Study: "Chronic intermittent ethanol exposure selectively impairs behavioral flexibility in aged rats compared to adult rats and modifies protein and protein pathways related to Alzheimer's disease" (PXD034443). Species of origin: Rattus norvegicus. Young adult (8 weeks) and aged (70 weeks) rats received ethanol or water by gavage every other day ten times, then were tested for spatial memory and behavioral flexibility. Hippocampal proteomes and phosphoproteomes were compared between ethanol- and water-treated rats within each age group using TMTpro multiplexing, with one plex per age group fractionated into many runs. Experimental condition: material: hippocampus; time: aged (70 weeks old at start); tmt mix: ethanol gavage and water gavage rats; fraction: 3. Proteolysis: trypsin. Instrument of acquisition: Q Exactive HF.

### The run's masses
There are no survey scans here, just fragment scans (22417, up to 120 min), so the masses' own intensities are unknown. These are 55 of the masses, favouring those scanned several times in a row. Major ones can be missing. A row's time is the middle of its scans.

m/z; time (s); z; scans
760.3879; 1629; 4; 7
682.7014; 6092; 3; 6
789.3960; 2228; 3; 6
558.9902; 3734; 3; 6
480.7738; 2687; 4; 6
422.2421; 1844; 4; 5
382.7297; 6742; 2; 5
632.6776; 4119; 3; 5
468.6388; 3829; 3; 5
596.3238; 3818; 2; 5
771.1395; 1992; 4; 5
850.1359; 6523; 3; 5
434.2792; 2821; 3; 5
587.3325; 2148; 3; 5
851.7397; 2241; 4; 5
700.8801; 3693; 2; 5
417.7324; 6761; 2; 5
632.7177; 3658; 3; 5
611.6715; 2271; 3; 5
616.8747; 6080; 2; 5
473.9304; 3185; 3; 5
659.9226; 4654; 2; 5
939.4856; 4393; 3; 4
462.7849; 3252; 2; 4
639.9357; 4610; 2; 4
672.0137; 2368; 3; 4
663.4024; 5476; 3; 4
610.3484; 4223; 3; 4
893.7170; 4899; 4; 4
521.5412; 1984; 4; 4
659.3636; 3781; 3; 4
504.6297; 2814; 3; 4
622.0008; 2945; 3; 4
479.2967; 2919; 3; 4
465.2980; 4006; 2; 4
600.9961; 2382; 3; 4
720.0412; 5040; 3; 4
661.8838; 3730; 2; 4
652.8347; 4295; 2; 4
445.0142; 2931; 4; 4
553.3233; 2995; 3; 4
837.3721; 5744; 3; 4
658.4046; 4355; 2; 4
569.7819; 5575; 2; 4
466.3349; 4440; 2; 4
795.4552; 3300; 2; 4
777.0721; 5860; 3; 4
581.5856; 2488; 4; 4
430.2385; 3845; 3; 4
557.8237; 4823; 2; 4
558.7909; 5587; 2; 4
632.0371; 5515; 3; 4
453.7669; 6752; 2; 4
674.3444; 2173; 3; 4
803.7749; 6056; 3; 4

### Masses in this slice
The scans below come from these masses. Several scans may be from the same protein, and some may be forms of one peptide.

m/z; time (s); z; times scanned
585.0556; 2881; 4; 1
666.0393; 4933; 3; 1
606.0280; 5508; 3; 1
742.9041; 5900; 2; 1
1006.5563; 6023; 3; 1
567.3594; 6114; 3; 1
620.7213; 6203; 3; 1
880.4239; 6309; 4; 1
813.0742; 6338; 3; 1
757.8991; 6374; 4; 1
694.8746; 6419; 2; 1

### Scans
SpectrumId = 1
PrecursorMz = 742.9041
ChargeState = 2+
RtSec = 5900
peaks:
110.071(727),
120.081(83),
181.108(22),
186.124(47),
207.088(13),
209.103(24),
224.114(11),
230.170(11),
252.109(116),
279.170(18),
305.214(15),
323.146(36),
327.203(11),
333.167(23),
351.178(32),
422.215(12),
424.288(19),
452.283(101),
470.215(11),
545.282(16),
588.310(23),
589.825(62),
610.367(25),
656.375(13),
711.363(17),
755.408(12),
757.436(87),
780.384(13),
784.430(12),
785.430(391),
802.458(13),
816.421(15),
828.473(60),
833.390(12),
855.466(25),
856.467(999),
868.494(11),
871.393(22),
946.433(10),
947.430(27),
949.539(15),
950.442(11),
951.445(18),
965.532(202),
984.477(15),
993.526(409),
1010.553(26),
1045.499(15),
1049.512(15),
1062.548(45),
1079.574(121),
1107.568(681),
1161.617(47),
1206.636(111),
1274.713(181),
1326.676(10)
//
Ion assignments:
110.071 → immonium H
120.081 → immonium F
181.108 → int(AH-CO)
209.103 → int(AH)
224.114 → int(HN-CO)
252.109 → int(HN)
279.170 → y(2)
305.214 → intact tag
323.146 → int(AHN)
327.203 → int(NVL)
351.178 → int(HNV)
422.215 → int(AHNV)
424.288 → a(1)
452.283 → b(1)
470.215 → int(FAHN)
545.282 → b(6)-H2O^2+
610.367 → a(2)
757.436 → a(3)
785.430 → b(3)
828.473 → a(4)
856.467 → b(4)
965.532 → a(5)
993.526 → b(5)
1079.574 → a(6)
1107.568 → b(6)
1206.636 → b(7)
Putative peptide: [TMTpro]-FWFAHNVLF, 95%

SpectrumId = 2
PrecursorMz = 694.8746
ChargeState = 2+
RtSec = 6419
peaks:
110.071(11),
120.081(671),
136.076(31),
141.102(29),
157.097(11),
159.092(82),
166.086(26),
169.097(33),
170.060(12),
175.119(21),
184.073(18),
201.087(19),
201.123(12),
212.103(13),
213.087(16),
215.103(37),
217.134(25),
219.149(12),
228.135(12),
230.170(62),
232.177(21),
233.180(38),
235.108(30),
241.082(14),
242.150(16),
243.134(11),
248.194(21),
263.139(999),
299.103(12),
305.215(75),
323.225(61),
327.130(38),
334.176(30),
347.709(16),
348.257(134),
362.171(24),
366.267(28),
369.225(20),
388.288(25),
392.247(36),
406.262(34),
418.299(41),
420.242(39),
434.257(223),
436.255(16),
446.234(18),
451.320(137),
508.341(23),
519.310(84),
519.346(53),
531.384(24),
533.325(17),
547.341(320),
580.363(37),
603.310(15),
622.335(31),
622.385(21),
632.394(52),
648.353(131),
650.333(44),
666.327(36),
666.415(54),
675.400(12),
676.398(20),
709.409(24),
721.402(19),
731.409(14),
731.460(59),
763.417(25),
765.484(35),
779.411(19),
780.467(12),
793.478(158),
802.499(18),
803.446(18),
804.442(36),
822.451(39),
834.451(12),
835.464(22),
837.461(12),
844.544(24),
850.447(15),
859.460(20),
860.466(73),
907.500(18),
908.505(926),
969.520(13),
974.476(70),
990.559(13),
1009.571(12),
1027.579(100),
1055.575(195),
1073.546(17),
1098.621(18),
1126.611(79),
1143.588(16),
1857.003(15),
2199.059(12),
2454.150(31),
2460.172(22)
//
Ion assignments:
120.081 → immonium F
141.102 → int(AP-CO)
166.086 → y(1)
169.097 → int(AP)
215.103 → int(VD)
263.139 → y(2)
305.215 → intact tag
334.176 → y(3)
362.171 → int(FVD)
406.262 → a(1)
434.257 → b(1)
519.346 → a(2)
547.341 → b(2)
666.415 → a(3)
676.398 → b(3)-H2O
765.484 → a(4)
793.478 → b(4)
908.505 → b(5)
1027.579 → a(6)
1055.575 → b(6)
1098.621 → a(7)
1126.611 → b(7)
Putative peptide: [TMTpro]-EIFVDFAPF, 99%

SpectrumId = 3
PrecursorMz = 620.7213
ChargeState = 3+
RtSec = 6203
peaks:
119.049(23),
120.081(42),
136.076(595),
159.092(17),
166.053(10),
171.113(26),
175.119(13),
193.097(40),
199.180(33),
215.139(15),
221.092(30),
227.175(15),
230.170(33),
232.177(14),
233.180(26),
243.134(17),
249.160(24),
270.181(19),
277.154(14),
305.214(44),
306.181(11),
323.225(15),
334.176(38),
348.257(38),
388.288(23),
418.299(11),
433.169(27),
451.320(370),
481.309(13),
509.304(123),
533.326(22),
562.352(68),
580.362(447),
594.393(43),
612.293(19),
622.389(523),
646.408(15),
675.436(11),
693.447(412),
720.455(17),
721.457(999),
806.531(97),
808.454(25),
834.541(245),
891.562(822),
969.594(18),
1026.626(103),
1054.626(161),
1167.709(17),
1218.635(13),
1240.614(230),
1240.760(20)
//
Ion assignments:
120.081 → immonium F
136.076 → immonium Y
171.113 → int(IG)
193.097 → int(GY-CO)
199.180 → int(LL-CO)
215.139 → int(LE-CO)
221.092 → int(GY)
227.175 → int(LL)
243.134 → int(LE)
249.160 → int(YL-CO)
270.181 → int(VIG)
277.154 → int(YL)
305.214 → intact tag
334.176 → int(IGY)
451.320 → y(1)
481.309 → a(2)
509.304 → b(2)
562.352 → y(2)-H2O
580.362 → y(2)
594.393 → a(3)
622.389 → b(3)
675.436 → y(3)-H2O
693.447 → y(3)
721.457 → b(4)
806.531 → y(4)
834.541 → b(5)
891.562 → b(6)
969.594 → y(5)
1026.626 → a(7)
1054.626 → b(7)
1167.709 → b(8)
Putative peptide: [TMTpro]-GFLVIGYLLEK[TMTpro], 99%

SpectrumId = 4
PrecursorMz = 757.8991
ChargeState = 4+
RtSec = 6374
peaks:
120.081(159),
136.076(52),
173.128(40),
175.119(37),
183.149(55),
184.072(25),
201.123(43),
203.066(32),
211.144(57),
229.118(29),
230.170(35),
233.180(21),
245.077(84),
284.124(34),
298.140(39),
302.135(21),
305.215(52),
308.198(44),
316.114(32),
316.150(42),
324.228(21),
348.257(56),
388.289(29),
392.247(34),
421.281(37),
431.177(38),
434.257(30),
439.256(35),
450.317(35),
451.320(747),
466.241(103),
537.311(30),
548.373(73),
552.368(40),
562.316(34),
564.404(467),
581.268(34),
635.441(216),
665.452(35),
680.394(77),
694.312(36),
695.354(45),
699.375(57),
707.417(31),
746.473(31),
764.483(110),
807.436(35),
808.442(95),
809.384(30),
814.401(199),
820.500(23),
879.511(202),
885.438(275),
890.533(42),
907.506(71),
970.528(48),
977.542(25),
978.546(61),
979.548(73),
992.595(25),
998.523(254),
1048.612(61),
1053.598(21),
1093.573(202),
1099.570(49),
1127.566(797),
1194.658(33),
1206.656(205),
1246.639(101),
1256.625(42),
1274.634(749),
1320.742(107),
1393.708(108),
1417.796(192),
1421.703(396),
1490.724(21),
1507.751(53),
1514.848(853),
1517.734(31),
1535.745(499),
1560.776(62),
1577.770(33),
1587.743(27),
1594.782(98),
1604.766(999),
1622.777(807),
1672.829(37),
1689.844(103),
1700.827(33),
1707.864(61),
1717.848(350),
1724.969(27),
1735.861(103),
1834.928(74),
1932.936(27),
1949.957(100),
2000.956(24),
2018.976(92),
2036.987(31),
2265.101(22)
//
Ion assignments:
120.081 → immonium F
173.128 → int(SL-CO)
201.123 → int(SL)
203.066 → int(DS)
229.118 → int(LD)
245.077 → int(DE)
284.124 → int(VDS-H2O)
298.140 → int(DSL-H2O)
302.135 → int(VDS)
305.215 → intact tag
316.114 → int(DEA)
316.150 → int(DSL)
431.177 → int(DSLD)
434.257 → b(1)
451.320 → y(1)
562.316 → b(2)
564.404 → y(2)
635.441 → y(3)
699.375 → b(3)
746.473 → y(4)-H2O
764.483 → y(4)
814.401 → b(4)
879.511 → y(5)
885.438 → b(5)
970.528 → a(6)
992.595 → y(6)
998.523 → b(6)
1099.570 → a(7)
1127.566 → b(7)
1194.658 → y(8)
1246.639 → a(8)
1256.625 → b(8)-H2O
1274.634 → b(8)
1393.708 → a(9)
1421.703 → b(9)
1507.751 → a(10)
1517.734 → b(10)-H2O
1535.745 → b(10)
1594.782 → a(11)
1604.766 → b(11)-H2O
1622.777 → b(11)
1707.864 → a(12)
1717.848 → b(12)-H2O
1735.861 → b(12)
1834.928 → b(13)
1932.936 → b(14)-NH3
1949.957 → b(14)
2018.976 → b(15)-H2O
2036.987 → b(15)
2265.101 → b(17)
Putative peptide: [TMTpro]-EQHDALEFFNSLVDSLDEALK[TMTpro], 99%

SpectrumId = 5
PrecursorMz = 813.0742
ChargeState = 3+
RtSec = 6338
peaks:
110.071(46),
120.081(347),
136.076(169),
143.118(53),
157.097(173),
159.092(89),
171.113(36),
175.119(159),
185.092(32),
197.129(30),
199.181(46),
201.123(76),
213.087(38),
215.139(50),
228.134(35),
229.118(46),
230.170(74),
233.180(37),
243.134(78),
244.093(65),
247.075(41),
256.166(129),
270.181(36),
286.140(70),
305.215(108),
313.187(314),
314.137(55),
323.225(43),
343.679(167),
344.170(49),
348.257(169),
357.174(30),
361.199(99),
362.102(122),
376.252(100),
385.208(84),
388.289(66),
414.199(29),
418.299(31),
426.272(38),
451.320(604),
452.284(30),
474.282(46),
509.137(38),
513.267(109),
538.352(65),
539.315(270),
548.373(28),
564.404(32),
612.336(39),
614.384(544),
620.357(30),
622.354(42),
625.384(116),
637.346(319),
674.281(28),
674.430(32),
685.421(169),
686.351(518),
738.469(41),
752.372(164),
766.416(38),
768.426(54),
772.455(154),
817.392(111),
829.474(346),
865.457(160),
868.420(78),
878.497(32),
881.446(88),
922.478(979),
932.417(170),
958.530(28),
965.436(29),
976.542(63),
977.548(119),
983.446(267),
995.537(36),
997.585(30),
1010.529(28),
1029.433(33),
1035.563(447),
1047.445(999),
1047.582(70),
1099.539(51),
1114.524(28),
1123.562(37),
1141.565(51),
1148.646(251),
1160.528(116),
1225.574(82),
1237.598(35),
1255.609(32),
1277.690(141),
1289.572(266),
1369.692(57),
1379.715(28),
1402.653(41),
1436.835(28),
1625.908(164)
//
Ion assignments:
136.076 → immonium Y
143.118 → int(IG-CO)
159.092 → immonium W
171.113 → int(IG)
175.119 → y(1)
201.123 → int(DL-CO)
215.139 → int(LE-CO)
229.118 → int(DL)
243.134 → int(LE)
247.075 → int(MD)
286.140 → int(GLD)
305.215 → intact tag
344.170 → y(2)-NH3
348.257 → a(1)
361.199 → y(2)
362.102 → int(MDD)
376.252 → b(1)
474.282 → y(3)
509.137 → int(M[Oxidation]MDD)
539.315 → b(2)
622.354 → b(3)-CH4SO
637.346 → y(4)
686.351 → b(3)
752.372 → y(5)
817.392 → b(4)
865.457 → y(6)
868.420 → b(5)-CH4SO
922.478 → y(7)
932.417 → b(5)
983.446 → b(6)-CH4SO
1029.433 → b(6)-H2O
1035.563 → y(8)
1047.445 → b(6)
1148.646 → y(9)
1160.528 → b(7)
1225.574 → b(8)-CH4SO
1277.690 → y(10)
1289.572 → b(8)
1402.653 → b(9)
Putative peptide: [TMTpro]-AYM[Oxidation]MDDLELIGLDYLWR, 99%

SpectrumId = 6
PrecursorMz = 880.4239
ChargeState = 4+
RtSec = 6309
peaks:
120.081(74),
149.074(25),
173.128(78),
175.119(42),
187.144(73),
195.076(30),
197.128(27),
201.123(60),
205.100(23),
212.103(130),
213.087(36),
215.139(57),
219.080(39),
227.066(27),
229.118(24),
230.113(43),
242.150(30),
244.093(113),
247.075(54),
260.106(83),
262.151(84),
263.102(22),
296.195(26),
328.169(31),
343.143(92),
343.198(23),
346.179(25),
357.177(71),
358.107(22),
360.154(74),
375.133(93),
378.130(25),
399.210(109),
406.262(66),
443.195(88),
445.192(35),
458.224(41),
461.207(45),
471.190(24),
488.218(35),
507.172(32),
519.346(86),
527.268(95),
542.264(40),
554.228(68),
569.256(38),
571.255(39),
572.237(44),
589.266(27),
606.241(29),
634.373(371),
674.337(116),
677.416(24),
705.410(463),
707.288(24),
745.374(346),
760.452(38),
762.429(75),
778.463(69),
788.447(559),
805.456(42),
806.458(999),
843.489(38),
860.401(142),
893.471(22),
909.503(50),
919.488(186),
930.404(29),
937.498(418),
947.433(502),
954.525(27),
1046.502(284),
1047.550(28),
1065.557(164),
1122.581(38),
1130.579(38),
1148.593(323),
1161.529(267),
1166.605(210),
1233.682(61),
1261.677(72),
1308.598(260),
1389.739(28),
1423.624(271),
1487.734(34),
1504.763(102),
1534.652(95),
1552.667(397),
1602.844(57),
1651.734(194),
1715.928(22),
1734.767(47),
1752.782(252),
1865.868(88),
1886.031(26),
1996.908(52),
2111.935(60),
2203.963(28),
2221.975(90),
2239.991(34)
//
Ion assignments:
120.081 → immonium F
173.128 → int(TV-CO)
175.119 → y(1)
187.144 → int(TL-CO)
197.128 → int(TL-H2O)
201.123 → int(TV)
212.103 → int(QT-H2O)
215.139 → int(TL)
219.080 → int(DM-CO)
229.118 → int(LD)
230.113 → int(QT)
242.150 → int(LQ)
244.093 → int(QD)
247.075 → int(DM)
260.106 → int(MQ)
262.151 → y(2)
263.102 → int(DF)
328.169 → int(MLT-H2O)
343.198 → int(QTL)
346.179 → int(MLT)
357.177 → int(LQD)
375.133 → int(QDM)
378.130 → int(DFD)
399.210 → y(3)
406.262 → b(1)
445.192 → int(TVED)
458.224 → int(TLQD)
461.207 → int(DMLT)
488.218 → int(LQDM)
507.172 → int(EDFD)
519.346 → b(2)
527.268 → y(4)
634.373 → b(3)
674.337 → y(5)
677.416 → a(4)
705.410 → b(4)
745.374 → y(6)
778.463 → a(5)
788.447 → b(5)-H2O
806.458 → b(5)
860.401 → y(7)
909.503 → a(6)
919.488 → b(6)-H2O
930.404 → y(8)-NH3
937.498 → b(6)
947.433 → y(8)
1046.502 → y(9)
1047.550 → b(7)-H2O
1065.557 → b(7)
1148.593 → b(8)-H2O
1161.529 → y(10)
1166.605 → b(8)
1261.677 → b(9)-H2O
1308.598 → y(11)
1389.739 → b(10)-H2O
1423.624 → y(12)
1504.763 → b(11)-H2O
1534.652 → y(13)-H2O
1552.667 → y(13)
1651.734 → y(14)
1734.767 → y(15)-H2O
1752.782 → y(15)
1865.868 → y(16)
1996.908 → y(17)
2111.935 → y(18)
2221.975 → y(19)-H2O
2239.991 → y(19)
Putative peptide: [TMTpro]-TLDATMQTLQDMLTVEDFDVSDAFQHSR, 99%

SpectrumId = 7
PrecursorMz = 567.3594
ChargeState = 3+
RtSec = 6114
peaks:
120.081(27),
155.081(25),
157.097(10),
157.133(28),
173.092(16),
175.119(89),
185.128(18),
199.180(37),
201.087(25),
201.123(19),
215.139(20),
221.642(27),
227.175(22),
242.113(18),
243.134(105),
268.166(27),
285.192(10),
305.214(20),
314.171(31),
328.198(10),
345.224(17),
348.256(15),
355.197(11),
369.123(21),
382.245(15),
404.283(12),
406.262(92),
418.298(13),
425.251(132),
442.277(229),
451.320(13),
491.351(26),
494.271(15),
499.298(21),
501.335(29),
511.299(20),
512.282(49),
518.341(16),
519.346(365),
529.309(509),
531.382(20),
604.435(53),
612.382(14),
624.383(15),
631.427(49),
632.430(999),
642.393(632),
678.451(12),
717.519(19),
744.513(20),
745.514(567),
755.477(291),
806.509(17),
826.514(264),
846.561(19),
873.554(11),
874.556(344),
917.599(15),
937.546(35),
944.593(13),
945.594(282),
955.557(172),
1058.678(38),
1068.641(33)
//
Ion assignments:
155.081 → int(PG)
157.133 → int(AL-CO)
173.092 → int(EA-CO)
175.119 → y(1)
185.128 → int(AL)
199.180 → int(LL-CO)
201.087 → int(EA)
201.123 → int(IS)
215.139 → int(LE-CO)
221.642 → y(4)^2+
227.175 → int(LL)
242.113 → int(SPG)
243.134 → int(LE)
268.166 → int(PGL)
305.214 → intact tag
314.171 → int(LEA)
328.198 → y(3)-NH3
345.224 → y(3)
355.197 → int(ISPG)
406.262 → b(1)
425.251 → y(4)-NH3
442.277 → y(4)
491.351 → a(2)
501.335 → b(2)-H2O
511.299 → y(5)-H2O
512.282 → y(5)-NH3
519.346 → b(2)
529.309 → y(5)
604.435 → a(3)
624.383 → y(6)-H2O
632.430 → b(3)
642.393 → y(6)
717.519 → a(4)
745.514 → b(4)
755.477 → y(7)
826.514 → y(8)
846.561 → a(5)
874.556 → b(5)
917.599 → a(6)
937.546 → y(9)-H2O
945.594 → b(6)
955.557 → y(9)
1058.678 → b(7)
1068.641 → y(10)
Putative peptide: [TMTpro]-TLLLEALISPGLR, 99%

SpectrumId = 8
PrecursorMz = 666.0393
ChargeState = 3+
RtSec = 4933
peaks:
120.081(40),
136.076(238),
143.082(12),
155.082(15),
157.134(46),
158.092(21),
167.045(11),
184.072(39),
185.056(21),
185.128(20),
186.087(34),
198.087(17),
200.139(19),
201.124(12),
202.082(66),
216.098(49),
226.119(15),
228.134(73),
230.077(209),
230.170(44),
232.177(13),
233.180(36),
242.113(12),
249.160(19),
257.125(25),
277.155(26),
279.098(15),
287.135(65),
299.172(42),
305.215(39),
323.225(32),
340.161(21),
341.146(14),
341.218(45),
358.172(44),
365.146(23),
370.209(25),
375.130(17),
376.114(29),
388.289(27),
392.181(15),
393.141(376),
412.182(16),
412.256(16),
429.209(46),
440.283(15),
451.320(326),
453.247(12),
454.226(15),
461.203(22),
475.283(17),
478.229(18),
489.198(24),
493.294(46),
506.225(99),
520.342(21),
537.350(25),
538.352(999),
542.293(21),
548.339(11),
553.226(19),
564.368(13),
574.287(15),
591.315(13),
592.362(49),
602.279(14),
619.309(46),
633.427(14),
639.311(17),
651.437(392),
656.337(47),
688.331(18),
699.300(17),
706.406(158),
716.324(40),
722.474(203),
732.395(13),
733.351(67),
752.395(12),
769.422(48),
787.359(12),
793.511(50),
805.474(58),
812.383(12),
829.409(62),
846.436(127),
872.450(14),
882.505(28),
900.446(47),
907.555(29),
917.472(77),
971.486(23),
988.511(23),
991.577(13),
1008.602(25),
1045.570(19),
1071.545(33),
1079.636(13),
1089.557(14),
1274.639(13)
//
Ion assignments:
136.076 → immonium Y
143.082 → int(AA)
157.134 → int(LA-CO)
158.092 → int(NA-CO)
185.128 → int(LA)
186.087 → int(NA)
198.087 → int(TN-H2O)
200.139 → int(LN-CO)
201.124 → int(IS)
202.082 → a(2)
216.098 → int(TN)
228.134 → int(LN)
230.077 → b(2)
249.160 → int(YL-CO)
257.125 → int(NAA)
277.155 → int(YL)
279.098 → int(DY)
287.135 → int(ATN)
299.172 → int(NLA)
305.215 → intact tag
341.218 → int(LLN)
358.172 → int(AATN)
365.146 → a(3)
370.209 → int(NLAA)
375.130 → b(3)-H2O
376.114 → b(3)-NH3
392.181 → int(DYL)
393.141 → b(3)
412.256 → int(LNLA)
451.320 → y(1)
478.229 → a(4)
489.198 → b(4)-NH3
506.225 → b(4)
520.342 → y(2)-H2O
538.352 → y(2)
591.315 → a(5)
602.279 → b(5)-NH3
619.309 → b(5)
633.427 → y(3)-H2O
651.437 → y(3)
716.324 → b(6)-NH3
722.474 → y(4)
733.351 → b(6)
793.511 → y(5)
829.409 → b(7)-NH3
846.436 → b(7)
900.446 → b(8)-NH3
907.555 → y(6)
917.472 → b(8)
971.486 → b(9)-NH3
988.511 → b(9)
991.577 → y(7)-NH3
1008.602 → y(7)
1071.545 → b(10)-H2O
1079.636 → y(8)
1089.557 → b(10)
1274.639 → b(12)
Putative peptide: NDYLLNLAATNAAISK[TMTpro], 99%

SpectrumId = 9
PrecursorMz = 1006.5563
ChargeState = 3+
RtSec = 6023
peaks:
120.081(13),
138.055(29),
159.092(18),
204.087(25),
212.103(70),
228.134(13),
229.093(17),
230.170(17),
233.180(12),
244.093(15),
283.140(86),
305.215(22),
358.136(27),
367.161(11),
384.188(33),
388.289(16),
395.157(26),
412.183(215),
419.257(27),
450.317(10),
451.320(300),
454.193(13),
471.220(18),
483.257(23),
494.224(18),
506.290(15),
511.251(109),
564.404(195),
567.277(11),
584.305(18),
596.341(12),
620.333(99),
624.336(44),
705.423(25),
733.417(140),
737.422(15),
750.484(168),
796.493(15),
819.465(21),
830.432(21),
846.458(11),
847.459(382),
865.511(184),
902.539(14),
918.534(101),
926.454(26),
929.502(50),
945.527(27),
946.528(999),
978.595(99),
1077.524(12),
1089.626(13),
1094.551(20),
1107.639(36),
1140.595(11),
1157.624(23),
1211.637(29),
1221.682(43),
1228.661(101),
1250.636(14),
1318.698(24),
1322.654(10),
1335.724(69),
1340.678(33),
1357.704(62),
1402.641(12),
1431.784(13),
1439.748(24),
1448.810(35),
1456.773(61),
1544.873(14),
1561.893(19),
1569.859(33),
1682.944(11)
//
Ion assignments:
159.092 → immonium W
212.103 → int(PN)
228.134 → int(NI)
229.093 → int(NN)
244.093 → int(NE)
283.140 → int(PNA)
305.215 → intact tag
358.136 → int(NNE)
412.183 → int(PNAE)
419.257 → b(1)
451.320 → y(1)
471.220 → int(LNNE)
506.290 → b(2)
511.251 → int(PNAEV)
564.404 → y(2)
620.333 → b(3)
624.336 → int(PNAEVL)
705.423 → a(4)
733.417 → b(4)
750.484 → y(3)
819.465 → a(5)
830.432 → b(5)-NH3
847.459 → b(5)
865.511 → y(4)
918.534 → a(6)
929.502 → b(6)-NH3
946.528 → b(6)
978.595 → y(5)
1089.626 → y(6)-H2O
1107.639 → y(6)
1140.595 → b(8)-NH3
1157.624 → b(8)
1211.637 → b(9)-NH3
1221.682 → y(7)
1228.661 → b(9)
1318.698 → y(8)-NH3
1335.724 → y(8)
1340.678 → b(10)-NH3
1357.704 → b(10)
1431.784 → y(9)-NH3
1439.748 → b(11)-NH3
1448.810 → y(9)
1456.773 → b(11)
1544.873 → y(10)-NH3
1561.893 → y(10)
1569.859 → b(12)
1682.944 → b(13)
Putative peptide: [TMTpro]-NSNINVPNAEVLLNNEIDWLK[TMTpro], 99%

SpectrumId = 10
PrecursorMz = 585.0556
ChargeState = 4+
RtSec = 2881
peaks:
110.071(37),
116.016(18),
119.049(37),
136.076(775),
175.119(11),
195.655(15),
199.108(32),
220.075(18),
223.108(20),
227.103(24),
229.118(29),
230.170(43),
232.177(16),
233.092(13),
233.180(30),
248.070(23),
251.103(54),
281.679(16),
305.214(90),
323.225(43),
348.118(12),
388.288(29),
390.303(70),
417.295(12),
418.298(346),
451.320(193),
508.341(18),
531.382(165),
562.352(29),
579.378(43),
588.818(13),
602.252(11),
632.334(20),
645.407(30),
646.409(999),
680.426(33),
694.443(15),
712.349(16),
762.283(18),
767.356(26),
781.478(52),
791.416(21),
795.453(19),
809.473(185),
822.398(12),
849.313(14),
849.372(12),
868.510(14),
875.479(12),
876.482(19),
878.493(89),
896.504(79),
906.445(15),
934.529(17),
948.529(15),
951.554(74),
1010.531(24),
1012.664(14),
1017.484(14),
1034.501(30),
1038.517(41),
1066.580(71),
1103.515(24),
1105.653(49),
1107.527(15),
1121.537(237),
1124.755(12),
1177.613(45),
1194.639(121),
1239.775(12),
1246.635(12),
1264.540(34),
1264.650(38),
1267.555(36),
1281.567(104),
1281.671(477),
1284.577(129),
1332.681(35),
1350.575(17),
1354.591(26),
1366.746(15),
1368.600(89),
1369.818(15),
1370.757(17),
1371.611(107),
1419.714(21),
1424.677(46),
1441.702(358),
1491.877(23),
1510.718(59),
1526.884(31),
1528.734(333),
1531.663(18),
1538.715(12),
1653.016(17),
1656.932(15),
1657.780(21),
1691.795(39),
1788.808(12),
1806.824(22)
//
Ion assignments:
136.076 → immonium Y
220.075 → int(SC[Carbamidomethyl]-CO)
223.108 → int(YS-CO)
229.118 → int(LD)
233.092 → int(YS-H2O)
248.070 → int(SC[Carbamidomethyl])
251.103 → int(YS)
281.679 → y(2)-NH3^2+
305.214 → intact tag
390.303 → a(1)
418.298 → b(1)
451.320 → y(1)
531.382 → b(2)
562.352 → y(2)-NH3
579.378 → y(2)
588.818 → y(7)-H2O^2+
632.334 → y(8)-H2O^2+
646.409 → b(3)
680.426 → y(3)
712.349 → y(9)-H2O^2+
781.478 → a(4)
795.453 → y(4)
809.473 → b(4)
868.510 → a(5)
878.493 → b(5)-H2O
896.504 → b(5)
934.529 → y(5)-NH3
951.554 → y(5)
1038.517 → b(6)-H2O
1066.580 → y(6)
1177.613 → y(7)-NH3
1194.639 → y(7)
1264.650 → y(8)-NH3
1281.671 → y(8)
1424.677 → y(9)-NH3
1441.702 → y(9)
1510.718 → y(10)-H2O
1528.734 → y(10)
1657.780 → b(11)
1691.795 → y(11)
1788.808 → y(12)-H2O
1806.824 → y(12)
Putative peptide: [TMTpro]-ILDYSC[Carbamidomethyl]SQDRDTQK[TMTpro], 99%

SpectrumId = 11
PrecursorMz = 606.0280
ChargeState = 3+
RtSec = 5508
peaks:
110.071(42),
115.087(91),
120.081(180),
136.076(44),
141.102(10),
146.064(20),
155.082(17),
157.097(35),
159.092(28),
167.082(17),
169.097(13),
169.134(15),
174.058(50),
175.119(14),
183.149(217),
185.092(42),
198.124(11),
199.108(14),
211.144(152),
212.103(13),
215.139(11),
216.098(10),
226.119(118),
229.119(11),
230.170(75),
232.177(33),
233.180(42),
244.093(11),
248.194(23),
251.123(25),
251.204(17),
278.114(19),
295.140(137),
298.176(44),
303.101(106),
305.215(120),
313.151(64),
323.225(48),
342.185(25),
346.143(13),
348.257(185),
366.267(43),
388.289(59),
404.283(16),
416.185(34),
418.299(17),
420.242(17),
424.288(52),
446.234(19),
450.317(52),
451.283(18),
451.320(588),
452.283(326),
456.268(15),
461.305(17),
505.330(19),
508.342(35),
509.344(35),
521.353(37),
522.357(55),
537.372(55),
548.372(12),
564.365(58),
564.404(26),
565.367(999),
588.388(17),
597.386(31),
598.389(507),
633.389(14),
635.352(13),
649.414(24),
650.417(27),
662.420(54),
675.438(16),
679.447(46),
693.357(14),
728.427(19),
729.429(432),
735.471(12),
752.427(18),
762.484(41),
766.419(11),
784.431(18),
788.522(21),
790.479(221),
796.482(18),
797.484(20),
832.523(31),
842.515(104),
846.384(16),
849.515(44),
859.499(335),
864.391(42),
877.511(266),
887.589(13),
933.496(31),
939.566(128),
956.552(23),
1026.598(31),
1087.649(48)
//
Ion assignments:
120.081 → immonium F
157.097 → int(SP-CO)
167.082 → int(SP-H2O)
183.149 → int(LP-CO)
185.092 → int(SP)
198.124 → int(PQ-CO)
211.144 → int(LP)
216.098 → int(QS)
226.119 → int(PQ)
295.140 → int(PQS-H2O)
298.176 → int(SPL)
305.215 → intact tag
313.151 → int(PQS)
342.185 → int(PLM)
424.288 → a(1)
451.320 → y(1)
452.283 → b(1)
537.372 → a(2)
565.367 → b(2)
598.389 → y(2)
662.420 → b(3)
729.429 → y(3)
762.484 → a(4)
790.479 → b(4)
842.515 → y(4)
849.515 → a(5)
859.499 → b(5)-H2O
877.511 → b(5)
939.566 → y(5)
956.552 → b(6)-H2O
1026.598 → y(6)
1087.649 → b(7)
Putative peptide: [TMTpro]-FLPQSPLMFK[TMTpro], 99%

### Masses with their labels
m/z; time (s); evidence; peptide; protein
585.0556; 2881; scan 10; [TMTpro]-ILDYSC[Carbamidomethyl]SQDRDTQK[TMTpro]; Usp9x
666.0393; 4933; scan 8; NDYLLNLAATNAAISK[TMTpro]; Srgap3
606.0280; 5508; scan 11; [TMTpro]-FLPQSPLMFK[TMTpro]; Nbea
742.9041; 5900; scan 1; [TMTpro]-FWFAHNVLF; Usp9x
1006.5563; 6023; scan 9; [TMTpro]-NSNINVPNAEVLLNNEIDWLK[TMTpro]; Usp9x
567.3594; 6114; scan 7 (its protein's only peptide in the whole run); [TMTpro]-TLLLEALISPGLR; Ghdc (rests on one peptide)
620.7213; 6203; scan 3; [TMTpro]-GFLVIGYLLEK[TMTpro]; Nbea
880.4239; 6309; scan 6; [TMTpro]-TLDATMQTLQDMLTVEDFDVSDAFQHSR; Srgap3
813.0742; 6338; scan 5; [TMTpro]-AYM[Oxidation]MDDLELIGLDYLWR; Usp9x
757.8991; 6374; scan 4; [TMTpro]-EQHDALEFFNSLVDSLDEALK[TMTpro]; Usp9x
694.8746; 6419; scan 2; [TMTpro]-EIFVDFAPF; Nbea

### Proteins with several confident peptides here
- Scans 1, 4, 5, 9 and 10: 5 peptides of ubiquitinyl hydrolase 1 (Usp9x, A0A0G2K2C7). These scans cover residues 535-548, 765-781, 1393-1413, 1687-1707 and 2091-2099 of its 2559 residues.
- Scans 2, 3 and 11: 3 peptides of Neurobeachin (Nbea, A0A8I6AP41). These scans cover residues 542-552, 1890-1898 and 2581-2590 of its 2956 residues.
- Scans 6 and 8: 2 peptides of SLIT-ROBO Rho GTPase activating protein 3 (Srgap3, A0A8I6GHT9). These scans cover residues 241-256 and 379-406 of its 1104 residues.